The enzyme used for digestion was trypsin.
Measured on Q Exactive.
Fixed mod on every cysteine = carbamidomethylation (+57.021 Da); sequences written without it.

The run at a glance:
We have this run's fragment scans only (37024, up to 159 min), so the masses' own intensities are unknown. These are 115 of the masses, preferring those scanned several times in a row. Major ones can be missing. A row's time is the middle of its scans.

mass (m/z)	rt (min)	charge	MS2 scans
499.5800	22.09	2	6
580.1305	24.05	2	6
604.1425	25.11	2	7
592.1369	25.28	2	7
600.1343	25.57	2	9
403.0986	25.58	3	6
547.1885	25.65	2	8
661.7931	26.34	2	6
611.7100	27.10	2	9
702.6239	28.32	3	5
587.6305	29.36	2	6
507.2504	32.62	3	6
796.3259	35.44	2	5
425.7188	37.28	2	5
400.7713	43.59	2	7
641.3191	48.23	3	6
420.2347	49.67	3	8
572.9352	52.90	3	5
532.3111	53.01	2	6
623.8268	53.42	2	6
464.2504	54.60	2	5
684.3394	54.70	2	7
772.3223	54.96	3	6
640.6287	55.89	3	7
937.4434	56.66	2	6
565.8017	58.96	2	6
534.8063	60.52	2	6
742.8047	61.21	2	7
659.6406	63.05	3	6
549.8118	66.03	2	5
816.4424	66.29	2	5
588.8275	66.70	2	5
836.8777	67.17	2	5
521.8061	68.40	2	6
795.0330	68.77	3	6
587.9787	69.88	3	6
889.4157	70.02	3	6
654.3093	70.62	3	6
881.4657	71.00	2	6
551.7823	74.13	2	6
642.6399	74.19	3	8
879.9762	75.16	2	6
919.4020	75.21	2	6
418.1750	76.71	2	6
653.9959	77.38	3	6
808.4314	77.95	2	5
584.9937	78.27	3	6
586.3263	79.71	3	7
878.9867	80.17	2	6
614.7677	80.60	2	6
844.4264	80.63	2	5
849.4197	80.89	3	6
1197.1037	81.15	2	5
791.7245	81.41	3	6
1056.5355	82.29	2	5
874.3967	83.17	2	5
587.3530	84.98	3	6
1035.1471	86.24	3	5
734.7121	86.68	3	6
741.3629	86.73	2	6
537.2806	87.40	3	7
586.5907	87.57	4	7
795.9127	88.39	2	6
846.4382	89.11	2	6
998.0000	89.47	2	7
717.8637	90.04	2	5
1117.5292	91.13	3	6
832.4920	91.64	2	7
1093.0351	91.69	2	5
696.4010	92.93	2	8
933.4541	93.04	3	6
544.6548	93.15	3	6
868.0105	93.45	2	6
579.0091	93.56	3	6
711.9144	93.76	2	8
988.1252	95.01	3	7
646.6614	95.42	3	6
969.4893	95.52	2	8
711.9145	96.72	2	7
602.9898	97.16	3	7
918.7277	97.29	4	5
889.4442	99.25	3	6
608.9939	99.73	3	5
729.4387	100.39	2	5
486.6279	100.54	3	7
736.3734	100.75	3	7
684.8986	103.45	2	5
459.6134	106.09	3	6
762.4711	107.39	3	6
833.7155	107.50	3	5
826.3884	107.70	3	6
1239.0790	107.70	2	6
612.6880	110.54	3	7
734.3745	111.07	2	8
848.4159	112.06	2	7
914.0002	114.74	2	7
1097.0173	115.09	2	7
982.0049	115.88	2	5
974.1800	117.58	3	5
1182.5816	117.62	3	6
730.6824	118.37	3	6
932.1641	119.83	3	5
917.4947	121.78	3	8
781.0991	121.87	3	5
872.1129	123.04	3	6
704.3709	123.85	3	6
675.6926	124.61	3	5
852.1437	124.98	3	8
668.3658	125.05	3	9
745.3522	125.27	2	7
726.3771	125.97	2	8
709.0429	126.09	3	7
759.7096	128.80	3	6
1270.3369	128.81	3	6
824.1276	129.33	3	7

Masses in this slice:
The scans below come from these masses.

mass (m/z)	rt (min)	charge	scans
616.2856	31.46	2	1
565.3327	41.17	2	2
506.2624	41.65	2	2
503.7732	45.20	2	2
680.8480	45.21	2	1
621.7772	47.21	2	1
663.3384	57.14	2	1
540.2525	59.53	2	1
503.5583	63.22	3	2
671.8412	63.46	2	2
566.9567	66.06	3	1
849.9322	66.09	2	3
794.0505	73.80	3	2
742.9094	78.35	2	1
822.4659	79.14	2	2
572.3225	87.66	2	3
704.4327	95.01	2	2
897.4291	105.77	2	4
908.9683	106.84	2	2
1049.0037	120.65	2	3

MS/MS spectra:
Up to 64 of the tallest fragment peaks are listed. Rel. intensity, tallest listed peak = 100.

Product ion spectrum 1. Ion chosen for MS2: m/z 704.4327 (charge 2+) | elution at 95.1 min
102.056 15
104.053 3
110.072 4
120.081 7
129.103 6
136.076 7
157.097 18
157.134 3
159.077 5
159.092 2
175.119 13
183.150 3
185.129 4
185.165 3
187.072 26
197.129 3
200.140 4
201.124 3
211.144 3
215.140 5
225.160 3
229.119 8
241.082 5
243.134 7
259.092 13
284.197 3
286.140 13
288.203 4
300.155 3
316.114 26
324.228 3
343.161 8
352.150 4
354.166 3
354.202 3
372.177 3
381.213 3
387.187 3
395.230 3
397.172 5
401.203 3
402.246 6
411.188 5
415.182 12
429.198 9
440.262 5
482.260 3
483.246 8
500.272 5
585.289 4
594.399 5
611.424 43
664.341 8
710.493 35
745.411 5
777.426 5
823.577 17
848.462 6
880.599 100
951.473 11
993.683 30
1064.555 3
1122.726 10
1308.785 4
Best hit: VGEELGIVPLIIR - almost certain
Peak identities:
102.056 15 E immonium
104.053 3 unknown
110.072 4 unknown
120.081 7 unknown
129.103 6 a2
136.076 7 unknown
157.097 18 b2
157.134 3 unknown
159.077 5 internal-GE-28
159.092 2 unknown
175.119 13 y1
183.150 3 internal-PL-28
185.129 4 unknown
185.165 3 unknown
187.072 26 internal-GE
197.129 3 internal-VP
200.140 4 unknown
201.124 3 unknown
211.144 3 internal-PL
215.140 5 internal-EL-28
225.160 3 unknown
229.119 8 unknown
241.082 5 internal-EE-18
243.134 7 internal-EL
259.092 13 internal-EE
284.197 3 internal-LGI
286.140 13 b3
288.203 4 y2
300.155 3 internal-ELG
316.114 26 internal-GEE
324.228 3 internal-PLI
343.161 8 unknown
352.150 4 unknown
354.166 3 internal-EEL-18
354.202 3 unknown
372.177 3 internal-EEL
381.213 3 unknown
387.187 3 a4
395.230 3 unknown
397.172 5 b4-18
401.203 3 unknown
402.246 6 unknown
411.188 5 unknown
415.182 12 b4
429.198 9 internal-GEEL
440.262 5 unknown
482.260 3 unknown
483.246 8 unknown
500.272 5 unknown
585.289 4 b6
594.399 5 y5-17
611.424 43 y5
664.341 8 unknown
710.493 35 y6
745.411 5 unknown
777.426 5 unknown
823.577 17 y7
848.462 6 unknown
880.599 100 y8
951.473 11 unknown
993.683 30 y9
1064.555 3 unknown
1122.726 10 y10
1308.785 4 y12

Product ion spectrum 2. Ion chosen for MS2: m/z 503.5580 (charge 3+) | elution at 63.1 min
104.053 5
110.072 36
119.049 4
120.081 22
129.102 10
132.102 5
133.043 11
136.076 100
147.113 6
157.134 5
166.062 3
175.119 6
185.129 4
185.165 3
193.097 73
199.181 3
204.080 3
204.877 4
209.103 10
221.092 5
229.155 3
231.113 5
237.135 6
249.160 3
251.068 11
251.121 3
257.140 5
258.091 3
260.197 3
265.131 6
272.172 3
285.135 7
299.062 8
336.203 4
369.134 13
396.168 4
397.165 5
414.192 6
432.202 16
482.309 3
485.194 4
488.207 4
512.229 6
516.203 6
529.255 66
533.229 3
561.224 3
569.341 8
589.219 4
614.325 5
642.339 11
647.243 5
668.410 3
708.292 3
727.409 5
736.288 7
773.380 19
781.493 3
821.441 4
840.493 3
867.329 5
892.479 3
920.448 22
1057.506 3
Best hit: YCQHFDAVSEPR - highly likely
Peak identities:
104.053 5 unknown
110.072 36 H immonium
119.049 4 unknown
120.081 22 F immonium
129.102 10 unknown
132.102 5 unknown
133.043 11 C(cam) immonium
136.076 100 Y immonium
147.113 6 unknown
157.134 5 unknown
166.062 3 unknown
175.119 6 y1
185.129 4 unknown
185.165 3 unknown
193.097 73 unknown
199.181 3 unknown
204.080 3 unknown
204.877 4 unknown
209.103 10 unknown
221.092 5 unknown
229.155 3 unknown
231.113 5 unknown
237.135 6 unknown
249.160 3 unknown
251.068 11 unknown
251.121 3 unknown
257.140 5 internal-HF-28
258.091 3 unknown
260.197 3 unknown
265.131 6 unknown
272.172 3 y2
285.135 7 internal-HF
299.062 8 unknown
336.203 4 unknown
369.134 13 unknown
396.168 4 unknown
397.165 5 unknown
414.192 6 unknown
432.202 16 unknown
482.309 3 unknown
485.194 4 unknown
488.207 4 unknown
512.229 6 unknown
516.203 6 unknown
529.255 66 y9^2
533.229 3 unknown
561.224 3 a4
569.341 8 unknown
589.219 4 b4
614.325 5 unknown
642.339 11 unknown
647.243 5 unknown
668.410 3 unknown
708.292 3 a5
727.409 5 unknown
736.288 7 b5
773.380 19 y7
781.493 3 unknown
821.441 4 unknown
840.493 3 unknown
867.329 5 unknown
892.479 3 unknown
920.448 22 y8
1057.506 3 y9

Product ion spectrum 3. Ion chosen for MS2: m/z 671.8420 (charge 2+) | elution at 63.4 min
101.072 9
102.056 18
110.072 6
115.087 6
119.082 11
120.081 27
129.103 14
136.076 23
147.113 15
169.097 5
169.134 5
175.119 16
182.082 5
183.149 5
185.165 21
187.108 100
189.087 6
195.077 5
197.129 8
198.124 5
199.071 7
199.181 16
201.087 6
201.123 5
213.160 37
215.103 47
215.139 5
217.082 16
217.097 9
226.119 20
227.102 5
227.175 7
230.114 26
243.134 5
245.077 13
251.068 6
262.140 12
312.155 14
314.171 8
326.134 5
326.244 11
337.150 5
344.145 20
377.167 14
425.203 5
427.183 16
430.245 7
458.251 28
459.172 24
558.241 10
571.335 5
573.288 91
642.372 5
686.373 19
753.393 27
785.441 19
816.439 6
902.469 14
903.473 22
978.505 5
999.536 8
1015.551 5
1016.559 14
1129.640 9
Best hit: SEIEQNAIPWR - highly likely
Peak identities:
101.072 9 Q immonium
102.056 18 E immonium
110.072 6 unknown
115.087 6 unknown
119.082 11 unknown
120.081 27 unknown
129.103 14 unknown
136.076 23 unknown
147.113 15 unknown
169.097 5 unknown
169.134 5 unknown
175.119 16 y1
182.082 5 unknown
183.149 5 unknown
185.165 21 unknown
187.108 100 unknown
189.087 6 a2
195.077 5 unknown
197.129 8 unknown
198.124 5 unknown
199.071 7 b2-18
199.181 16 unknown
201.087 6 unknown
201.123 5 unknown
213.160 37 unknown
215.103 47 unknown
215.139 5 unknown
217.082 16 b2
217.097 9 unknown
226.119 20 unknown
227.102 5 unknown
227.175 7 unknown
230.114 26 unknown
243.134 5 unknown
245.077 13 unknown
251.068 6 unknown
262.140 12 unknown
312.155 14 b3-18
314.171 8 unknown
326.134 5 unknown
326.244 11 unknown
337.150 5 unknown
344.145 20 unknown
377.167 14 unknown
425.203 5 unknown
427.183 16 unknown
430.245 7 unknown
458.251 28 y3
459.172 24 unknown
558.241 10 unknown
571.335 5 y4
573.288 91 unknown
642.372 5 y5
686.373 19 unknown
753.393 27 unknown
785.441 19 unknown
816.439 6 unknown
902.469 14 unknown
903.473 22 unknown
978.505 5 unknown
999.536 8 unknown
1015.551 5 unknown
1016.559 14 unknown
1129.640 9 unknown

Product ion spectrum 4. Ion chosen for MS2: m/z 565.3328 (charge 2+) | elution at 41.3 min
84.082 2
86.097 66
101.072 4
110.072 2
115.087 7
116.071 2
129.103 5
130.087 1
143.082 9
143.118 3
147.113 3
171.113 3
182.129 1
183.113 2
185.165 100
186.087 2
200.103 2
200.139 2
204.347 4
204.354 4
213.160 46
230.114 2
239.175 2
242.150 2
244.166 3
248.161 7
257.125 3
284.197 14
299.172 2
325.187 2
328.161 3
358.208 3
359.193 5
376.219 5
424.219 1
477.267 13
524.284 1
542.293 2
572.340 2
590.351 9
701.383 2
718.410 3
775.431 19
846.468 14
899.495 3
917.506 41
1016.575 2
Best hit: LVAAGQLTQTK - almost certain
Peak identities:
84.082 2 K-17 immonium
86.097 66 L/I immonium
101.072 4 Q immonium
110.072 2 unknown
115.087 7 internal-AA-28
116.071 2 unknown
129.103 5 y1-18
130.087 1 y1-17
143.082 9 internal-AA
143.118 3 internal-VA-28
147.113 3 y1
171.113 3 internal-VA
182.129 1 unknown
183.113 2 unknown
185.165 100 a2
186.087 2 internal-GQ
200.103 2 internal-AAG
200.139 2 unknown
204.347 4 unknown
204.354 4 unknown
213.160 46 b2
230.114 2 internal-TQ
239.175 2 unknown
242.150 2 internal-QL
244.166 3 unknown
248.161 7 y2
257.125 3 internal-AGQ
284.197 14 b3
299.172 2 internal-GQL
325.187 2 unknown
328.161 3 internal-AAGQ
358.208 3 y3-18
359.193 5 y3-17
376.219 5 y3
424.219 1 unknown
477.267 13 y4
524.284 1 unknown
542.293 2 unknown
572.340 2 y5-18
590.351 9 y5
701.383 2 y6-17
718.410 3 y6
775.431 19 y7
846.468 14 y8
899.495 3 y9-18
917.506 41 y9
1016.575 2 y10

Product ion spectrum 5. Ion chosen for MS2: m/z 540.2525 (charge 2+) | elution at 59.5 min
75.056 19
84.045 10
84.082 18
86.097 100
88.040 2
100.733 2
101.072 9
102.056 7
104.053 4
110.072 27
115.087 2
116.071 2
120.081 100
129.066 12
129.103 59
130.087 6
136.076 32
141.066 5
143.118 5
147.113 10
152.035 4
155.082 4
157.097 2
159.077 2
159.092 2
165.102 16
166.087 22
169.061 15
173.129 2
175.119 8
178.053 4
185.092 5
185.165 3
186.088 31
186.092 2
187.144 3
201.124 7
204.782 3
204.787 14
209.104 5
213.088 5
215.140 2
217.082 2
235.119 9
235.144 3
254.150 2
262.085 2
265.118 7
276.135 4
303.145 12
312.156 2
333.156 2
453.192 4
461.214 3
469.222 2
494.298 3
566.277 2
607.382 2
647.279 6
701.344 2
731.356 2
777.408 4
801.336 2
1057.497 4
Best hit: unassigned

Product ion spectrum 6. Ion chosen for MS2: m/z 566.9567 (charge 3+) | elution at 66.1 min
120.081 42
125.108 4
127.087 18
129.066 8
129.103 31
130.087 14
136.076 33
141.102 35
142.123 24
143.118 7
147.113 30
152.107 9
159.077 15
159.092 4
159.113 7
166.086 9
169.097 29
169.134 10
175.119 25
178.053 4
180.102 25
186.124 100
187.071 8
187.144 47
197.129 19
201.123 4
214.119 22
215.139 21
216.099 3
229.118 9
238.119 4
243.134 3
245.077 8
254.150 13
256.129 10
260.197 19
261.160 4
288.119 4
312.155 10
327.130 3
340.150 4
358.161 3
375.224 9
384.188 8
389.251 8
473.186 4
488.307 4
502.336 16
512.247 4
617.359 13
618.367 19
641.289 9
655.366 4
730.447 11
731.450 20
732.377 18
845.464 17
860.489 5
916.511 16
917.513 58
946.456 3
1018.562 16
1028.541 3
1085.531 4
Best hit: NVPASQQELDELDLK - almost certain
Peak identities:
120.081 42 unknown
125.108 4 unknown
127.087 18 unknown
129.066 8 unknown
129.103 31 y1-18
130.087 14 y1-17
136.076 33 unknown
141.102 35 unknown
142.123 24 unknown
143.118 7 unknown
147.113 30 y1
152.107 9 unknown
159.077 15 unknown
159.092 4 unknown
159.113 7 unknown
166.086 9 unknown
169.097 29 unknown
169.134 10 unknown
175.119 25 unknown
178.053 4 unknown
180.102 25 unknown
186.124 100 a2
187.071 8 unknown
187.144 47 unknown
197.129 19 unknown
201.123 4 unknown
214.119 22 b2
215.139 21 unknown
216.099 3 unknown
229.118 9 unknown
238.119 4 internal-PAS-18
243.134 3 unknown
245.077 8 unknown
254.150 13 unknown
256.129 10 internal-PAS
260.197 19 y2
261.160 4 unknown
288.119 4 unknown
312.155 10 unknown
327.130 3 unknown
340.150 4 internal-ELD-18
358.161 3 internal-ELD
375.224 9 y3
384.188 8 internal-PASQ
389.251 8 unknown
473.186 4 internal-DELD
488.307 4 y4
502.336 16 unknown
512.247 4 internal-PASQQ
617.359 13 unknown
618.367 19 unknown
641.289 9 internal-PASQQE
655.366 4 unknown
730.447 11 unknown
731.450 20 unknown
732.377 18 y6
845.464 17 y7
860.489 5 unknown
916.511 16 unknown
917.513 58 unknown
946.456 3 unknown
1018.562 16 unknown
1028.541 3 unknown
1085.531 4 y9-17

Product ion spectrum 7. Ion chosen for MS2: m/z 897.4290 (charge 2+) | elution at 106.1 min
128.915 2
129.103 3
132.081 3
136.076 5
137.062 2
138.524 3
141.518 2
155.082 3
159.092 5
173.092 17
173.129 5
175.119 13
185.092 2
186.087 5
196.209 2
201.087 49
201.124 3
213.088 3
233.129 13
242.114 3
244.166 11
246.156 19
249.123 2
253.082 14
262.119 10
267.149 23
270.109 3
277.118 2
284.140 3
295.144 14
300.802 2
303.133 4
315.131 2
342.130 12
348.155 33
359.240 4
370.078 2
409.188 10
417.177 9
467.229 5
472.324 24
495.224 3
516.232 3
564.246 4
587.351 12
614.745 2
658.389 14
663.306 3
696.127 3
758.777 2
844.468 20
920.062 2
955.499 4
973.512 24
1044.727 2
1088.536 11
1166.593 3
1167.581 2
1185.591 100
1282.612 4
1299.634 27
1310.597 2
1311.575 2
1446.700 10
Best hit: AEFFNPDEWADLIAR - almost certain
Peak identities:
128.915 2 unknown
129.103 3 unknown
132.081 3 unknown
136.076 5 unknown
137.062 2 unknown
138.524 3 unknown
141.518 2 unknown
155.082 3 unknown
159.092 5 W immonium
173.092 17 a2
173.129 5 unknown
175.119 13 y1
185.092 2 internal-PD-28
186.087 5 unknown
196.209 2 unknown
201.087 49 b2
201.124 3 unknown
213.088 3 internal-PD
233.129 13 unknown
242.114 3 unknown
244.166 11 unknown
246.156 19 y2
249.123 2 internal-EF-28
253.082 14 unknown
262.119 10 internal-FN
267.149 23 internal-FF-28
270.109 3 unknown
277.118 2 internal-EF
284.140 3 unknown
295.144 14 internal-FF
300.802 2 unknown
303.133 4 unknown
315.131 2 unknown
342.130 12 internal-PDE
348.155 33 b3
359.240 4 y3
370.078 2 unknown
409.188 10 internal-FFN
417.177 9 unknown
467.229 5 a4
472.324 24 y4
495.224 3 b4
516.232 3 unknown
564.246 4 unknown
587.351 12 y5
614.745 2 unknown
658.389 14 y6
663.306 3 unknown
696.127 3 unknown
758.777 2 unknown
844.468 20 y7
920.062 2 unknown
955.499 4 y8-18
973.512 24 y8
1044.727 2 unknown
1088.536 11 y9
1166.593 3 unknown
1167.581 2 y10-18
1185.591 100 y10
1282.612 4 y11-17
1299.634 27 y11
1310.597 2 unknown
1311.575 2 unknown
1446.700 10 y12

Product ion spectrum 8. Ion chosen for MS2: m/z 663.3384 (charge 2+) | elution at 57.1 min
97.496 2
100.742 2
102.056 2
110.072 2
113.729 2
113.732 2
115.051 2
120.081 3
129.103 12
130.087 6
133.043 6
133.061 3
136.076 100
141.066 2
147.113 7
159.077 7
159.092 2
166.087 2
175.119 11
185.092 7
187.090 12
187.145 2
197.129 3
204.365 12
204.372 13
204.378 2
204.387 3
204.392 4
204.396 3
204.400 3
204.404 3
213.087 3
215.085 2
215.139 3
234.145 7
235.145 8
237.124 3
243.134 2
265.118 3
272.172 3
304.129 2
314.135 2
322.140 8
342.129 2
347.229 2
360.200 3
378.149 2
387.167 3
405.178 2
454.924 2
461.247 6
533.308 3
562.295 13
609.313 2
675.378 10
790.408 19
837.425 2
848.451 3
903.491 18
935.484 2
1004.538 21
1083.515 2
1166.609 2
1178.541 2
Best hit: TGYTLDITTGQR - almost certain
Peak identities:
97.496 2 unknown
100.742 2 unknown
102.056 2 unknown
110.072 2 unknown
113.729 2 unknown
113.732 2 unknown
115.051 2 unknown
120.081 3 unknown
129.103 12 unknown
130.087 6 unknown
133.043 6 unknown
133.061 3 unknown
136.076 100 Y immonium
141.066 2 b2-18
147.113 7 unknown
159.077 7 b2
159.092 2 unknown
166.087 2 unknown
175.119 11 y1
185.092 7 unknown
187.090 12 unknown
187.145 2 internal-TL-28
197.129 3 internal-TL-18
204.365 12 unknown
204.372 13 unknown
204.378 2 unknown
204.387 3 unknown
204.392 4 unknown
204.396 3 unknown
204.400 3 unknown
204.404 3 unknown
213.087 3 unknown
215.085 2 unknown
215.139 3 internal-TL
234.145 7 unknown
235.145 8 unknown
237.124 3 internal-YT-28
243.134 2 unknown
265.118 3 internal-YT
272.172 3 unknown
304.129 2 b3-18
314.135 2 unknown
322.140 8 b3
342.129 2 unknown
347.229 2 unknown
360.200 3 y3
378.149 2 unknown
387.167 3 unknown
405.178 2 b4-18
454.924 2 unknown
461.247 6 y4
533.308 3 unknown
562.295 13 y5
609.313 2 unknown
675.378 10 y6
790.408 19 y7
837.425 2 unknown
848.451 3 unknown
903.491 18 y8
935.484 2 unknown
1004.538 21 y9
1083.515 2 unknown
1166.609 2 unknown
1178.541 2 unknown

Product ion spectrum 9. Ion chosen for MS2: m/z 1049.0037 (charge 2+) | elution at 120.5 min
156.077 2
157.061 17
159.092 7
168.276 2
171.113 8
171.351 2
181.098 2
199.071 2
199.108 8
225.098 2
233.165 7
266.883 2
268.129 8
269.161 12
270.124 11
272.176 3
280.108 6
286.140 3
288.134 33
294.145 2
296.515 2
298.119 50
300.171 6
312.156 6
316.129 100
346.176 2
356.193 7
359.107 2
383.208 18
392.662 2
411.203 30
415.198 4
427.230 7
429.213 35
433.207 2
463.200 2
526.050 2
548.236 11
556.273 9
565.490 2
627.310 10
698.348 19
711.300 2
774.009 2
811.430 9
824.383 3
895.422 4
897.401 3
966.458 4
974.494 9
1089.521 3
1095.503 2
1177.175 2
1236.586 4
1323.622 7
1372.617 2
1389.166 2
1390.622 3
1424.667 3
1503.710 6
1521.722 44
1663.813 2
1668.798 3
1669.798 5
Best hit: EWLFPTSFDYLAAEASHL - almost certain
Peak identities:
156.077 2 unknown
157.061 17 unknown
159.092 7 W immonium
168.276 2 unknown
171.113 8 internal-PT-28
171.351 2 unknown
181.098 2 internal-PT-18
199.071 2 unknown
199.108 8 internal-PT
225.098 2 internal-SH
233.165 7 unknown
266.883 2 unknown
268.129 8 internal-PTS-18
269.161 12 y2
270.124 11 unknown
272.176 3 internal-WL-28
280.108 6 unknown
286.140 3 internal-PTS
288.134 33 a2
294.145 2 unknown
296.515 2 unknown
298.119 50 b2-18
300.171 6 internal-WL
312.156 6 unknown
316.129 100 b2
346.176 2 internal-FPT
356.193 7 y3
359.107 2 unknown
383.208 18 unknown
392.662 2 unknown
411.203 30 b3-18
415.198 4 unknown
427.230 7 y4
429.213 35 b3
433.207 2 internal-FPTS
463.200 2 unknown
526.050 2 unknown
548.236 11 internal-PTSFD
556.273 9 y5
565.490 2 unknown
627.310 10 y6
698.348 19 y7
711.300 2 internal-PTSFDY
774.009 2 unknown
811.430 9 y8
824.383 3 unknown
895.422 4 unknown
897.401 3 unknown
966.458 4 unknown
974.494 9 y9
1089.521 3 y10
1095.503 2 unknown
1177.175 2 unknown
1236.586 4 y11
1323.622 7 y12
1372.617 2 unknown
1389.166 2 unknown
1390.622 3 unknown
1424.667 3 y13
1503.710 6 y14-18
1521.722 44 y14
1663.813 2 unknown
1668.798 3 y15
1669.798 5 y15 iso1

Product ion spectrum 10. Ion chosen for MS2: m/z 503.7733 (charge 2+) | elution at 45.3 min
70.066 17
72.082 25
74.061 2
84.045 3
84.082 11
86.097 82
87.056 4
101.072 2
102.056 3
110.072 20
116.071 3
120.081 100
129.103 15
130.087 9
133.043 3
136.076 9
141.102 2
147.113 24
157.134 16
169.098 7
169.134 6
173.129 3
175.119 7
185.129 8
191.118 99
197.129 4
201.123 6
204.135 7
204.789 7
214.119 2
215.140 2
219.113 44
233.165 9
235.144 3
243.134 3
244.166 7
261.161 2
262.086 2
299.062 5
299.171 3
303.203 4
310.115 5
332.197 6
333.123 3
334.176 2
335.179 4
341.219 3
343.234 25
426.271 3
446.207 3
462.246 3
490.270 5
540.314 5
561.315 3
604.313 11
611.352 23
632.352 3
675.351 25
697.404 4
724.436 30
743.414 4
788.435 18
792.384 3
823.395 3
Best hit: AFLANM[Oxidation]PVK - almost certain
Peak identities:
70.066 17 P immonium
72.082 25 V immonium
74.061 2 unknown
84.045 3 unknown
84.082 11 K-17 immonium
86.097 82 L/I immonium
87.056 4 N immonium
101.072 2 unknown
102.056 3 unknown
110.072 20 unknown
116.071 3 unknown
120.081 100 F immonium
129.103 15 y1-18
130.087 9 y1-17
133.043 3 unknown
136.076 9 unknown
141.102 2 unknown
147.113 24 y1
157.134 16 internal-LA-28
169.098 7 unknown
169.134 6 internal-PV-28
173.129 3 unknown
175.119 7 unknown
185.129 8 internal-LA
191.118 99 a2
197.129 4 internal-PV
201.123 6 unknown
204.135 7 unknown
204.789 7 unknown
214.119 2 unknown
215.140 2 unknown
219.113 44 b2
233.165 9 internal-FL-28
235.144 3 unknown
243.134 3 unknown
244.166 7 unknown
261.161 2 internal-FL
262.086 2 internal-NM[Oxidation]
299.062 5 unknown
299.171 3 internal-LAN
303.203 4 unknown
310.115 5 unknown
332.197 6 b3
333.123 3 internal-ANM[Oxidation]
334.176 2 unknown
335.179 4 unknown
341.219 3 unknown
343.234 25 y3
426.271 3 y4-64
446.207 3 internal-LANM[Oxidation]
462.246 3 unknown
490.270 5 y4
540.314 5 y5-64
561.315 3 unknown
604.313 11 y5
611.352 23 y6-64
632.352 3 unknown
675.351 25 y6
697.404 4 unknown
724.436 30 y7-64
743.414 4 unknown
788.435 18 y7
792.384 3 unknown
823.395 3 unknown

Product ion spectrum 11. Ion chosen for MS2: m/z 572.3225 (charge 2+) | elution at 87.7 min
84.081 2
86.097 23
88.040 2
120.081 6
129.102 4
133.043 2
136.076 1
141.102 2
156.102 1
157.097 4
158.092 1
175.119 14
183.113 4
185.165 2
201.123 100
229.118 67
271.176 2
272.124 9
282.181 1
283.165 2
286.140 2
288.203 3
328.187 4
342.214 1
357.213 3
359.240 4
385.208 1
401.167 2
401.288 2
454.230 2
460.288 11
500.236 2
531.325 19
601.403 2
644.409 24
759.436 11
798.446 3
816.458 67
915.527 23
Best hit: DLVGDLATAIR - almost certain
Peak identities:
84.081 2 unknown
86.097 23 L/I immonium
88.040 2 a1
120.081 6 unknown
129.102 4 internal-VG-28
133.043 2 unknown
136.076 1 unknown
141.102 2 unknown
156.102 1 unknown
157.097 4 internal-VG
158.092 1 y1-17
175.119 14 y1
183.113 4 unknown
185.165 2 unknown
201.123 100 a2
229.118 67 b2
271.176 2 y2-17
272.124 9 internal-VGD
282.181 1 unknown
283.165 2 unknown
286.140 2 internal-GDL
288.203 3 y2
328.187 4 b3
342.214 1 y3-17
357.213 3 a4
359.240 4 y3
385.208 1 b4
401.167 2 unknown
401.288 2 unknown
454.230 2 unknown
460.288 11 y4
500.236 2 b5
531.325 19 y5
601.403 2 unknown
644.409 24 y6
759.436 11 y7
798.446 3 y8-18
816.458 67 y8
915.527 23 y9

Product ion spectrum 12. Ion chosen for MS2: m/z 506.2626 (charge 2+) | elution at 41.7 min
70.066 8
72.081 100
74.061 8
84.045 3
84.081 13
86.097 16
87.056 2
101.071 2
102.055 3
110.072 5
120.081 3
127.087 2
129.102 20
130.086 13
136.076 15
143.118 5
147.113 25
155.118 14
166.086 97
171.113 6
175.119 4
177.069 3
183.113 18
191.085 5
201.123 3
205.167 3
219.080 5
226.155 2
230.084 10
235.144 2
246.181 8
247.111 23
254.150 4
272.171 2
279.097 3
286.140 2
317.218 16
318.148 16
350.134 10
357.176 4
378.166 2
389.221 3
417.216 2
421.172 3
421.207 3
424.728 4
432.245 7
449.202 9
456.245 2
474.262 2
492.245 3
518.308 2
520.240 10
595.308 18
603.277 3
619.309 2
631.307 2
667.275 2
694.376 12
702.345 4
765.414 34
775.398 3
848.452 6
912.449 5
Best hit: VM[Oxidation]AVYDAVK - almost certain
Peak identities:
70.066 8 unknown
72.081 100 V immonium
74.061 8 unknown
84.045 3 unknown
84.081 13 K-17 immonium
86.097 16 unknown
87.056 2 unknown
101.071 2 unknown
102.055 3 unknown
110.072 5 unknown
120.081 3 unknown
127.087 2 unknown
129.102 20 y1-18
130.086 13 y1-17
136.076 15 Y immonium
143.118 5 internal-AV-28
147.113 25 y1
155.118 14 unknown
166.086 97 unknown
171.113 6 internal-AV
175.119 4 unknown
177.069 3 unknown
183.113 18 b2-64
191.085 5 internal-M[Oxidation]A-28
201.123 3 unknown
205.167 3 unknown
219.080 5 internal-M[Oxidation]A
226.155 2 unknown
230.084 10 unknown
235.144 2 unknown
246.181 8 y2
247.111 23 b2
254.150 4 b3-64
272.171 2 unknown
279.097 3 internal-YD
286.140 2 internal-DAV
317.218 16 y3
318.148 16 b3
350.134 10 internal-YDA
357.176 4 unknown
378.166 2 internal-VYD
389.221 3 a4
417.216 2 b4
421.172 3 unknown
421.207 3 unknown
424.728 4 unknown
432.245 7 y4
449.202 9 internal-AVYD
456.245 2 unknown
474.262 2 precursor-64^2
492.245 3 unknown
518.308 2 unknown
520.240 10 unknown
595.308 18 y5
603.277 3 unknown
619.309 2 unknown
631.307 2 b6-64
667.275 2 unknown
694.376 12 y6
702.345 4 b7-64
765.414 34 y7
775.398 3 unknown
848.452 6 y8-64
912.449 5 y8

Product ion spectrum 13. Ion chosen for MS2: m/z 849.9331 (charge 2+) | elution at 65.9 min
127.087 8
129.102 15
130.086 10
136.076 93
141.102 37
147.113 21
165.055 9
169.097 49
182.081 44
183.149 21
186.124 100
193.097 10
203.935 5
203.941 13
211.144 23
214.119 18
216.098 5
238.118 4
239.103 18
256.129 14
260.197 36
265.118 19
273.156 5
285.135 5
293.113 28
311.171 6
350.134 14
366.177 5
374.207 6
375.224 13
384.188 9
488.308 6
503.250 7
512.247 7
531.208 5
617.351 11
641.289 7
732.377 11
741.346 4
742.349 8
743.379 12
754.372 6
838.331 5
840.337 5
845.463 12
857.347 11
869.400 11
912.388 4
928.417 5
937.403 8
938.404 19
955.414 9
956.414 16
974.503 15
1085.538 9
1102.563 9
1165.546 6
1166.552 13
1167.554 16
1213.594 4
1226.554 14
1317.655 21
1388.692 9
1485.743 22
The same neutral mass as scan 6, in a different charge state and at about the same time. The peaks in common include that scan's b2, y1, y2, y3, y4, y6 and y7.
Best hit: NVPASQQELDELDLK - almost certain
Peak identities:
127.087 8 unknown
129.102 15 y1-18
130.086 10 y1-17
136.076 93 unknown
141.102 37 unknown
147.113 21 y1
165.055 9 unknown
169.097 49 unknown
182.081 44 unknown
183.149 21 unknown
186.124 100 a2
193.097 10 unknown
203.935 5 unknown
203.941 13 unknown
211.144 23 unknown
214.119 18 b2
216.098 5 unknown
238.118 4 internal-PAS-18
239.103 18 unknown
256.129 14 internal-PAS
260.197 36 y2
265.118 19 unknown
273.156 5 unknown
285.135 5 unknown
293.113 28 unknown
311.171 6 b3
350.134 14 unknown
366.177 5 unknown
374.207 6 unknown
375.224 13 y3
384.188 9 internal-PASQ
488.308 6 y4
503.250 7 unknown
512.247 7 internal-PASQQ
531.208 5 unknown
617.351 11 y5
641.289 7 internal-PASQQE
732.377 11 y6
741.346 4 unknown
742.349 8 unknown
743.379 12 y13^2
754.372 6 unknown
838.331 5 unknown
840.337 5 unknown
845.463 12 y7
857.347 11 unknown
869.400 11 unknown
912.388 4 unknown
928.417 5 unknown
937.403 8 unknown
938.404 19 unknown
955.414 9 unknown
956.414 16 unknown
974.503 15 y8
1085.538 9 y9-17
1102.563 9 y9
1165.546 6 unknown
1166.552 13 unknown
1167.554 16 unknown
1213.594 4 y10-17
1226.554 14 unknown
1317.655 21 y11
1388.692 9 y12
1485.743 22 y13

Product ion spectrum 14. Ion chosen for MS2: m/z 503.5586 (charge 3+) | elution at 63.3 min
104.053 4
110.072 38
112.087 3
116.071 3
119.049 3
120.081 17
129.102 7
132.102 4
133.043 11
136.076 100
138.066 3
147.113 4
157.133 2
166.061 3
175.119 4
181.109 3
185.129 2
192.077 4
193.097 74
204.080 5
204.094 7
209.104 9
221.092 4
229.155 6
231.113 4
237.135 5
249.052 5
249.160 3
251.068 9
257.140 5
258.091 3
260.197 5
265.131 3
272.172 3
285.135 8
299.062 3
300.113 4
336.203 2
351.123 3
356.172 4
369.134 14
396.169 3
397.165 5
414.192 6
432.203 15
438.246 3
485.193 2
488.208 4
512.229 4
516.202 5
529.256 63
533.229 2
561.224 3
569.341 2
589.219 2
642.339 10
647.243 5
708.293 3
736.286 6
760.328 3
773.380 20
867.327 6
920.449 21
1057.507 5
The same precursor as scan 2 and at about the same time. Recurring here: that scan's b4, b5, y1, y2, y7, y8, y9 and y9^2.
Best hit: YCQHFDAVSEPR - highly likely
Peak identities:
104.053 4 unknown
110.072 38 H immonium
112.087 3 R-17 immonium
116.071 3 unknown
119.049 3 unknown
120.081 17 F immonium
129.102 7 unknown
132.102 4 unknown
133.043 11 C(cam) immonium
136.076 100 Y immonium
138.066 3 unknown
147.113 4 unknown
157.133 2 unknown
166.061 3 unknown
175.119 4 y1
181.109 3 unknown
185.129 2 unknown
192.077 4 unknown
193.097 74 unknown
204.080 5 unknown
204.094 7 unknown
209.104 9 unknown
221.092 4 unknown
229.155 6 unknown
231.113 4 unknown
237.135 5 unknown
249.052 5 unknown
249.160 3 unknown
251.068 9 unknown
257.140 5 internal-HF-28
258.091 3 unknown
260.197 5 unknown
265.131 3 unknown
272.172 3 y2
285.135 8 internal-HF
299.062 3 unknown
300.113 4 unknown
336.203 2 unknown
351.123 3 unknown
356.172 4 unknown
369.134 14 unknown
396.169 3 unknown
397.165 5 unknown
414.192 6 unknown
432.203 15 unknown
438.246 3 unknown
485.193 2 unknown
488.208 4 unknown
512.229 4 unknown
516.202 5 unknown
529.256 63 y9^2
533.229 2 unknown
561.224 3 a4
569.341 2 unknown
589.219 2 b4
642.339 10 unknown
647.243 5 unknown
708.293 3 a5
736.286 6 b5
760.328 3 unknown
773.380 20 y7
867.327 6 unknown
920.449 21 y8
1057.507 5 y9

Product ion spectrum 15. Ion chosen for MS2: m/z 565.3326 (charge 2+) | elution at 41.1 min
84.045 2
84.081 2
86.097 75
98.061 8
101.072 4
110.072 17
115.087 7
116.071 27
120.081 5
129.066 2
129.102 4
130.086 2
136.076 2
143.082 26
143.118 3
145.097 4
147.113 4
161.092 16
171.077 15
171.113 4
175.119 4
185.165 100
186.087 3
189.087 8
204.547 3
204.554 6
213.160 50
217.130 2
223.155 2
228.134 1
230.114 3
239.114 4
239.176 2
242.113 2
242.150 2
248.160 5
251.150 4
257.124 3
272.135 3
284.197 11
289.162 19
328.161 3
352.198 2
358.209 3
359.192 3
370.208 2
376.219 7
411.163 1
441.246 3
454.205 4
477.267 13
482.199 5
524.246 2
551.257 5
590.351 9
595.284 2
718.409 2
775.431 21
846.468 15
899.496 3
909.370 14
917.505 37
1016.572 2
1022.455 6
The same precursor as scan 4 and at about the same time. Shared peaks include scan 4's y3, y4, y5, y6, y7, y8, y9 and y10.
Best hit: LVAAGQLTQTK - almost certain
Peak identities:
84.045 2 Q-17 immonium
84.081 2 K-17 immonium
86.097 75 L/I immonium
98.061 8 unknown
101.072 4 Q immonium
110.072 17 unknown
115.087 7 internal-AA-28
116.071 27 unknown
120.081 5 unknown
129.066 2 internal-AG
129.102 4 y1-18
130.086 2 y1-17
136.076 2 unknown
143.082 26 internal-AA
143.118 3 internal-VA-28
145.097 4 unknown
147.113 4 y1
161.092 16 unknown
171.077 15 unknown
171.113 4 internal-VA
175.119 4 unknown
185.165 100 a2
186.087 3 internal-GQ
189.087 8 unknown
204.547 3 unknown
204.554 6 unknown
213.160 50 b2
217.130 2 unknown
223.155 2 unknown
228.134 1 unknown
230.114 3 internal-TQ
239.114 4 unknown
239.176 2 unknown
242.113 2 unknown
242.150 2 internal-QL
248.160 5 y2
251.150 4 unknown
257.124 3 internal-AGQ
272.135 3 unknown
284.197 11 b3
289.162 19 unknown
328.161 3 internal-AAGQ
352.198 2 unknown
358.209 3 y3-18
359.192 3 y3-17
370.208 2 internal-AGQL
376.219 7 y3
411.163 1 unknown
441.246 3 unknown
454.205 4 unknown
477.267 13 y4
482.199 5 unknown
524.246 2 unknown
551.257 5 unknown
590.351 9 y5
595.284 2 unknown
718.409 2 y6
775.431 21 y7
846.468 15 y8
899.496 3 y9-18
909.370 14 unknown
917.505 37 y9
1016.572 2 y10
1022.455 6 unknown

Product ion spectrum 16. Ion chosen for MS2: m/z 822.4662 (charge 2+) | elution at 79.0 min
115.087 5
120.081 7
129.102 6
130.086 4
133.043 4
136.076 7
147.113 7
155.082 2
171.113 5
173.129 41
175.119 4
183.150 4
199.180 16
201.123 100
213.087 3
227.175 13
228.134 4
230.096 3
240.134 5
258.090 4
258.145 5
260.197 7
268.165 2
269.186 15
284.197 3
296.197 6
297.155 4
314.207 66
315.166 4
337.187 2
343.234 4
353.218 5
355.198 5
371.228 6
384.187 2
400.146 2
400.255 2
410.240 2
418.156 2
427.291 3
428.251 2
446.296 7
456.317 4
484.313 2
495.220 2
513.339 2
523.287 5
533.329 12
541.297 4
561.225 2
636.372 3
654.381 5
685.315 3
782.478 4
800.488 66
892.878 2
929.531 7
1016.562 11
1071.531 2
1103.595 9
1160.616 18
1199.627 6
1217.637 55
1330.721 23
Best hit: SLILGGSSEPGLSSVIK - almost certain
Peak identities:
115.087 5 unknown
120.081 7 unknown
129.102 6 y1-18
130.086 4 y1-17
133.043 4 unknown
136.076 7 unknown
147.113 7 y1
155.082 2 internal-PG
171.113 5 internal-LG
173.129 41 a2
175.119 4 unknown
183.150 4 unknown
199.180 16 internal-LI-28
201.123 100 b2
213.087 3 unknown
227.175 13 internal-LI
228.134 4 internal-LGG
230.096 3 unknown
240.134 5 internal-GLS-18
258.090 4 unknown
258.145 5 internal-GLS
260.197 7 y2
268.165 2 internal-PGL
269.186 15 unknown
284.197 3 internal-ILG
296.197 6 b3-18
297.155 4 unknown
314.207 66 b3
315.166 4 internal-LGGS
337.187 2 unknown
343.234 4 unknown
353.218 5 unknown
355.198 5 internal-PGLS
371.228 6 unknown
384.187 2 unknown
400.146 2 unknown
400.255 2 unknown
410.240 2 unknown
418.156 2 unknown
427.291 3 b4
428.251 2 unknown
446.296 7 y4
456.317 4 a5
484.313 2 b5
495.220 2 unknown
513.339 2 unknown
523.287 5 unknown
533.329 12 y5
541.297 4 internal-PGLSSV
561.225 2 unknown
636.372 3 unknown
654.381 5 unknown
685.315 3 unknown
782.478 4 y8-18
800.488 66 y8
892.878 2 unknown
929.531 7 y9
1016.562 11 y10
1071.531 2 unknown
1103.595 9 y11
1160.616 18 y12
1199.627 6 y13-18
1217.637 55 y13
1330.721 23 y14

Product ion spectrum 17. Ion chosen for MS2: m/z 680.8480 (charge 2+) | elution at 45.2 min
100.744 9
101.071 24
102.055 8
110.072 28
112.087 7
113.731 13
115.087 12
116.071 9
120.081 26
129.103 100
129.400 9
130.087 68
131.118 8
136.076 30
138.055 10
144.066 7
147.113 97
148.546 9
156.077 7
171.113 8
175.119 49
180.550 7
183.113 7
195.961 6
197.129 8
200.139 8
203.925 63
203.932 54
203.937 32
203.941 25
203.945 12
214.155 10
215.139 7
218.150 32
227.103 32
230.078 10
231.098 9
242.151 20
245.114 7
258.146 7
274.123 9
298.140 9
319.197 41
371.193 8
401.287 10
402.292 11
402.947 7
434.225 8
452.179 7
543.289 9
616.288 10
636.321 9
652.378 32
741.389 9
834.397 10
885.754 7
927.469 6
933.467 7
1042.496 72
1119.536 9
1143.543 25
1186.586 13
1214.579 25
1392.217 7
Best hit: [Acetyl]-TTAARPTWDTAK - almost certain
Peak identities:
100.744 9 unknown
101.071 24 unknown
102.055 8 unknown
110.072 28 unknown
112.087 7 R-17 immonium
113.731 13 unknown
115.087 12 unknown
116.071 9 a1
120.081 26 unknown
129.103 100 y1-18
129.400 9 unknown
130.087 68 y1-17
131.118 8 unknown
136.076 30 unknown
138.055 10 unknown
144.066 7 b1
147.113 97 y1
148.546 9 unknown
156.077 7 unknown
171.113 8 unknown
175.119 49 unknown
180.550 7 unknown
183.113 7 unknown
195.961 6 unknown
197.129 8 unknown
200.139 8 y2-18
203.925 63 unknown
203.932 54 unknown
203.937 32 unknown
203.941 25 unknown
203.945 12 unknown
214.155 10 unknown
215.139 7 unknown
218.150 32 y2
227.103 32 b2-18
230.078 10 unknown
231.098 9 unknown
242.151 20 unknown
245.114 7 b2
258.146 7 unknown
274.123 9 unknown
298.140 9 b3-18
319.197 41 y3
371.193 8 unknown
401.287 10 unknown
402.292 11 unknown
402.947 7 unknown
434.225 8 y4
452.179 7 unknown
543.289 9 b5
616.288 10 unknown
636.321 9 unknown
652.378 32 unknown
741.389 9 b7
834.397 10 unknown
885.754 7 unknown
927.469 6 b8
933.467 7 unknown
1042.496 72 b9
1119.536 9 unknown
1143.543 25 b10
1186.586 13 a11
1214.579 25 b11
1392.217 7 unknown

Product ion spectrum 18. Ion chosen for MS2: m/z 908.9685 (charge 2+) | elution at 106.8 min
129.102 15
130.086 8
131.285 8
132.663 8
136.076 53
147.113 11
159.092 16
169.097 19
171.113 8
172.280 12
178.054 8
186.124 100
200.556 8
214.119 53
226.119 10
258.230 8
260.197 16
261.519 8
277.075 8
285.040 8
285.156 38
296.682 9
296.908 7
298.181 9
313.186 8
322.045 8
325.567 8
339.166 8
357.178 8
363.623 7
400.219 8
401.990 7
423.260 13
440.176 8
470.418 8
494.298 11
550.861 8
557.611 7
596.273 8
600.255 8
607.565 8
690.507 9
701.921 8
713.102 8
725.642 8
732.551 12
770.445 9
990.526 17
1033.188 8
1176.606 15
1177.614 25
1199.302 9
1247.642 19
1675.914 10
Best hit: NVADGLAWGYYLAYLK - almost certain
Peak identities:
129.102 15 y1-18
130.086 8 y1-17
131.285 8 unknown
132.663 8 unknown
136.076 53 Y immonium
147.113 11 y1
159.092 16 W immonium
169.097 19 unknown
171.113 8 internal-VA
172.280 12 unknown
178.054 8 unknown
186.124 100 a2
200.556 8 unknown
214.119 53 b2
226.119 10 unknown
258.230 8 unknown
260.197 16 y2
261.519 8 unknown
277.075 8 unknown
285.040 8 unknown
285.156 38 b3
296.682 9 unknown
296.908 7 unknown
298.181 9 unknown
313.186 8 unknown
322.045 8 unknown
325.567 8 unknown
339.166 8 unknown
357.178 8 internal-ADGL
363.623 7 unknown
400.219 8 unknown
401.990 7 unknown
423.260 13 y3
440.176 8 b5-17
470.418 8 unknown
494.298 11 y4
550.861 8 unknown
557.611 7 unknown
596.273 8 unknown
600.255 8 unknown
607.565 8 unknown
690.507 9 unknown
701.921 8 unknown
713.102 8 unknown
725.642 8 unknown
732.551 12 unknown
770.445 9 y6
990.526 17 y8
1033.188 8 unknown
1176.606 15 y9
1177.614 25 unknown
1199.302 9 unknown
1247.642 19 y10
1675.914 10 unknown

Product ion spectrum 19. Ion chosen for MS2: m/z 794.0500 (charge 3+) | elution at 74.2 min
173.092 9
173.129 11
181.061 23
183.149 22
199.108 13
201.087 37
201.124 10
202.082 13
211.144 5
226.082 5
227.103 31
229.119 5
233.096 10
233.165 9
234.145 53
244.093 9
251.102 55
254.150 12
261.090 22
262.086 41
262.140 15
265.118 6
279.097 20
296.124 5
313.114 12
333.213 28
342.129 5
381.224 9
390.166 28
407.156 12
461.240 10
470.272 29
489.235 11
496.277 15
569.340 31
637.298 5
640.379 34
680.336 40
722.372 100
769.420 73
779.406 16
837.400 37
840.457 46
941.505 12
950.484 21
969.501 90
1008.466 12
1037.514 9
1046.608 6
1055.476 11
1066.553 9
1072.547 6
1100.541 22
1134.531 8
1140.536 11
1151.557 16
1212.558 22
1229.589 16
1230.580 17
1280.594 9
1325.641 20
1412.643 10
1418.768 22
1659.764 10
Best hit: RVVDVAEAEMENSLDPEYVSK - almost certain
Peak identities:
173.092 9 internal-AE-28
173.129 11 internal-SL-28
181.061 23 unknown
183.149 22 unknown
199.108 13 internal-PE-28
201.087 37 internal-AE
201.124 10 internal-SL
202.082 13 internal-NS
211.144 5 unknown
226.082 5 internal-EN-18
227.103 31 internal-PE
229.119 5 internal-LD
233.096 10 internal-EM-28
233.165 9 unknown
234.145 53 y2
244.093 9 internal-EN
251.102 55 unknown
254.150 12 unknown
261.090 22 internal-EM
262.086 41 unknown
262.140 15 unknown
265.118 6 unknown
279.097 20 unknown
296.124 5 unknown
313.114 12 unknown
333.213 28 y3
342.129 5 internal-DPE
381.224 9 unknown
390.166 28 internal-PEY
407.156 12 unknown
461.240 10 unknown
470.272 29 b4
489.235 11 internal-PEYV
496.277 15 y4
569.340 31 b5
637.298 5 unknown
640.379 34 b6
680.336 40 unknown
722.372 100 y6
769.420 73 b7
779.406 16 unknown
837.400 37 y7
840.457 46 b8
941.505 12 a9
950.484 21 y8
969.501 90 b9
1008.466 12 unknown
1037.514 9 y9
1046.608 6 unknown
1055.476 11 unknown
1066.553 9 unknown
1072.547 6 a10
1100.541 22 b10
1134.531 8 y10-17
1140.536 11 unknown
1151.557 16 y10
1212.558 22 b11-17
1229.589 16 b11
1230.580 17 unknown
1280.594 9 y11
1325.641 20 unknown
1412.643 10 b13-18
1418.768 22 unknown
1659.764 10 unknown

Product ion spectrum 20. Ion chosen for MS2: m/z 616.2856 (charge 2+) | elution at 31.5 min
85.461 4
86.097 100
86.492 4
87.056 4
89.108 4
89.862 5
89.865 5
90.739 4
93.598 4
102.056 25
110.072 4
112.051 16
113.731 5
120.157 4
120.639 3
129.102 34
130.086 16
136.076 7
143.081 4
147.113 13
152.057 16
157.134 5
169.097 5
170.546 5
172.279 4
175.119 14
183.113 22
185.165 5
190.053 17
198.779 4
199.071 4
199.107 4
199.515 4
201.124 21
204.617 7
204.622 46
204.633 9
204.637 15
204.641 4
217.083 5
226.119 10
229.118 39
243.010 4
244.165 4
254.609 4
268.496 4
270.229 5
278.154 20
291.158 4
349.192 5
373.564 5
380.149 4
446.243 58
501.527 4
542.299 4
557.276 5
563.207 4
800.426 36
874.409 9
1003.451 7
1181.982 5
Best hit: LDEGNEQPAMK - highly likely
Peak identities:
85.461 4 unknown
86.097 100 L/I immonium
86.492 4 unknown
87.056 4 N immonium
89.108 4 unknown
89.862 5 unknown
89.865 5 unknown
90.739 4 unknown
93.598 4 unknown
102.056 25 E immonium
110.072 4 unknown
112.051 16 unknown
113.731 5 unknown
120.157 4 unknown
120.639 3 unknown
129.102 34 y1-18
130.086 16 y1-17
136.076 7 unknown
143.081 4 unknown
147.113 13 y1
152.057 16 unknown
157.134 5 unknown
169.097 5 internal-PA
170.546 5 unknown
172.279 4 unknown
175.119 14 unknown
183.113 22 unknown
185.165 5 unknown
190.053 17 unknown
198.779 4 unknown
199.071 4 unknown
199.107 4 unknown
199.515 4 unknown
201.124 21 a2
204.617 7 unknown
204.622 46 unknown
204.633 9 unknown
204.637 15 unknown
204.641 4 unknown
217.083 5 unknown
226.119 10 internal-QP
229.118 39 b2
243.010 4 unknown
244.165 4 unknown
254.609 4 unknown
268.496 4 unknown
270.229 5 unknown
278.154 20 y2
291.158 4 unknown
349.192 5 y3
373.564 5 unknown
380.149 4 unknown
446.243 58 y4
501.527 4 unknown
542.299 4 unknown
557.276 5 y5-17
563.207 4 unknown
800.426 36 unknown
874.409 9 y8
1003.451 7 y9
1181.982 5 unknown

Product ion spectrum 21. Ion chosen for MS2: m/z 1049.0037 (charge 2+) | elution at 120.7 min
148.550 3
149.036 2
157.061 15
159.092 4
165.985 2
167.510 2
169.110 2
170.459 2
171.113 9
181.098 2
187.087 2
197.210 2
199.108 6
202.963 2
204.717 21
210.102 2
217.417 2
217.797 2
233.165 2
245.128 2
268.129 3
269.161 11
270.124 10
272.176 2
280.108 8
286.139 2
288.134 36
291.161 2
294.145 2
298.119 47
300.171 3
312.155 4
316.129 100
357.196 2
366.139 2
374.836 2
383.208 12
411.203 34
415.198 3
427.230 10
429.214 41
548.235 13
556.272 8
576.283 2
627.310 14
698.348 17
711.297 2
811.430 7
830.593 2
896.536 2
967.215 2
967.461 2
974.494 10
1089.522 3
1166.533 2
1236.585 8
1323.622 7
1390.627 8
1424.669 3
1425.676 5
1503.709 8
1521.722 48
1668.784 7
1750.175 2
Same precursor as scan 9 and at about the same time. Recurring here: scan 9's y8, y9, y10, y11, y12, y13, y14 and y15.
Best hit: EWLFPTSFDYLAAEASHL - almost certain
Peak identities:
148.550 3 unknown
149.036 2 unknown
157.061 15 unknown
159.092 4 W immonium
165.985 2 unknown
167.510 2 unknown
169.110 2 unknown
170.459 2 unknown
171.113 9 internal-PT-28
181.098 2 internal-PT-18
187.087 2 unknown
197.210 2 unknown
199.108 6 internal-PT
202.963 2 unknown
204.717 21 unknown
210.102 2 unknown
217.417 2 unknown
217.797 2 unknown
233.165 2 unknown
245.128 2 internal-FP
268.129 3 internal-PTS-18
269.161 11 y2
270.124 10 unknown
272.176 2 internal-WL-28
280.108 8 unknown
286.139 2 internal-PTS
288.134 36 a2
291.161 2 unknown
294.145 2 unknown
298.119 47 b2-18
300.171 3 internal-WL
312.155 4 unknown
316.129 100 b2
357.196 2 unknown
366.139 2 unknown
374.836 2 unknown
383.208 12 unknown
411.203 34 b3-18
415.198 3 unknown
427.230 10 y4
429.214 41 b3
548.235 13 internal-PTSFD
556.272 8 y5
576.283 2 b4
627.310 14 y6
698.348 17 y7
711.297 2 internal-PTSFDY
811.430 7 y8
830.593 2 unknown
896.536 2 unknown
967.215 2 unknown
967.461 2 unknown
974.494 10 y9
1089.522 3 y10
1166.533 2 unknown
1236.585 8 y11
1323.622 7 y12
1390.627 8 unknown
1424.669 3 y13
1425.676 5 unknown
1503.709 8 y14-18
1521.722 48 y14
1668.784 7 y15
1750.175 2 unknown

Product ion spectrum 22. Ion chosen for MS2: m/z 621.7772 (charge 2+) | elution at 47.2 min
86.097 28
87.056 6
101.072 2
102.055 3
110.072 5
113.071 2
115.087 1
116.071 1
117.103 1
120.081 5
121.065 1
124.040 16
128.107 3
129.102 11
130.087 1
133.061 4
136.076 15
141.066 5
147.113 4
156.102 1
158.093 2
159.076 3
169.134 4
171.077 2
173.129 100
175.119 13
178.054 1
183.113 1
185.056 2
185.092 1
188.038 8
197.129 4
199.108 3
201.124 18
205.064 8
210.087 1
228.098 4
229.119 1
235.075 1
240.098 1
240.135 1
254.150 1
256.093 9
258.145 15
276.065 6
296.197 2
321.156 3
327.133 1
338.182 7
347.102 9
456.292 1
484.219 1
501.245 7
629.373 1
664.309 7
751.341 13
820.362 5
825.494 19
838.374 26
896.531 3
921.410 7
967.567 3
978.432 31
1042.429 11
Best hit: SLGM[Oxidation]SSYYYR - almost certain
Peak identities:
86.097 28 L/I immonium
87.056 6 unknown
101.072 2 unknown
102.055 3 unknown
110.072 5 unknown
113.071 2 unknown
115.087 1 unknown
116.071 1 unknown
117.103 1 unknown
120.081 5 unknown
121.065 1 unknown
124.040 16 unknown
128.107 3 unknown
129.102 11 unknown
130.087 1 unknown
133.061 4 unknown
136.076 15 Y immonium
141.066 5 unknown
147.113 4 unknown
156.102 1 unknown
158.093 2 y1-17
159.076 3 unknown
169.134 4 unknown
171.077 2 unknown
173.129 100 a2
175.119 13 y1
178.054 1 unknown
183.113 1 b2-18
185.056 2 unknown
185.092 1 unknown
188.038 8 unknown
197.129 4 unknown
199.108 3 unknown
201.124 18 b2
205.064 8 internal-GM[Oxidation]
210.087 1 unknown
228.098 4 unknown
229.119 1 unknown
235.075 1 internal-M[Oxidation]S
240.098 1 unknown
240.135 1 b3-18
254.150 1 unknown
256.093 9 unknown
258.145 15 b3
276.065 6 unknown
296.197 2 unknown
321.156 3 y2-17
327.133 1 internal-YY
338.182 7 y2
347.102 9 unknown
456.292 1 unknown
484.219 1 y3-17
501.245 7 y3
629.373 1 unknown
664.309 7 y4
751.341 13 y5
820.362 5 y6-18
825.494 19 unknown
838.374 26 y6
896.531 3 unknown
921.410 7 y7-64
967.567 3 unknown
978.432 31 y8-64
1042.429 11 y8

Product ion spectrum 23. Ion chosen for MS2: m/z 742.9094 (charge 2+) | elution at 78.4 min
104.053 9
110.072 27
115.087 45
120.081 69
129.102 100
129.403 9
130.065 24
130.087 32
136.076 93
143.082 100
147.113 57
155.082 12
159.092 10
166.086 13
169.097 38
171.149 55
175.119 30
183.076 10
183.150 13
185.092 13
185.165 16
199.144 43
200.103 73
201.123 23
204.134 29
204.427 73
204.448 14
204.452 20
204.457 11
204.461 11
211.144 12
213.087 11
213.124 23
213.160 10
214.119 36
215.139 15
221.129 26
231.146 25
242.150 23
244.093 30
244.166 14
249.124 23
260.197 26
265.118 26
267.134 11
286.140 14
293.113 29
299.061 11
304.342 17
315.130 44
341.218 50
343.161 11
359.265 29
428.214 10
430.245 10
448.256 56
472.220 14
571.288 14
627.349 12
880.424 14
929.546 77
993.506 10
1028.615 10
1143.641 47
Best hit: AAAQDVGVEWVVIK - almost certain
Peak identities:
104.053 9 unknown
110.072 27 unknown
115.087 45 a2
120.081 69 unknown
129.102 100 y1-18
129.403 9 unknown
130.065 24 unknown
130.087 32 y1-17
136.076 93 unknown
143.082 100 b2
147.113 57 y1
155.082 12 unknown
159.092 10 W immonium
166.086 13 unknown
169.097 38 unknown
171.149 55 unknown
175.119 30 unknown
183.076 10 unknown
183.150 13 unknown
185.092 13 unknown
185.165 16 unknown
199.144 43 unknown
200.103 73 unknown
201.123 23 unknown
204.134 29 unknown
204.427 73 unknown
204.448 14 unknown
204.452 20 unknown
204.457 11 unknown
204.461 11 unknown
211.144 12 unknown
213.087 11 unknown
213.124 23 unknown
213.160 10 unknown
214.119 36 b3
215.139 15 unknown
221.129 26 unknown
231.146 25 unknown
242.150 23 unknown
244.093 30 unknown
244.166 14 unknown
249.124 23 unknown
260.197 26 y2
265.118 26 unknown
267.134 11 unknown
286.140 14 internal-GVE
293.113 29 unknown
299.061 11 unknown
304.342 17 unknown
315.130 44 internal-AQD
341.218 50 unknown
343.161 11 internal-QDV
359.265 29 y3
428.214 10 unknown
430.245 10 unknown
448.256 56 unknown
472.220 14 internal-GVEW
571.288 14 unknown
627.349 12 y11-18^2
880.424 14 unknown
929.546 77 y8
993.506 10 unknown
1028.615 10 y9
1143.641 47 y10

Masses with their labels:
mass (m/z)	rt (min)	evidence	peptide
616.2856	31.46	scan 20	LDEGNEQPAMK
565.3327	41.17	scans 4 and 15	LVAAGQLTQTK
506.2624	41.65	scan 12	VM[Oxidation]AVYDAVK
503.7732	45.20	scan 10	AFLANM[Oxidation]PVK
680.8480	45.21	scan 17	[Acetyl]-TTAARPTWDTAK
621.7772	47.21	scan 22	SLGM[Oxidation]SSYYYR
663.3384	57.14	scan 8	TGYTLDITTGQR
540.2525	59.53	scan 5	no label
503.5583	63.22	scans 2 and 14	YCQHFDAVSEPR
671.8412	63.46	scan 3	SEIEQNAIPWR
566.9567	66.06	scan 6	NVPASQQELDELDLK
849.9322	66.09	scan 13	NVPASQQELDELDLK
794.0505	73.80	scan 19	RVVDVAEAEMENSLDPEYVSK
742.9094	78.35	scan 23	AAAQDVGVEWVVIK
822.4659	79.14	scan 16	SLILGGSSEPGLSSVIK
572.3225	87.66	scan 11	DLVGDLATAIR
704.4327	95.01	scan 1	VGEELGIVPLIIR
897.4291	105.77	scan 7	AEFFNPDEWADLIAR
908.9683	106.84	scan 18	NVADGLAWGYYLAYLK
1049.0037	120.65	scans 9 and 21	EWLFPTSFDYLAAEASHL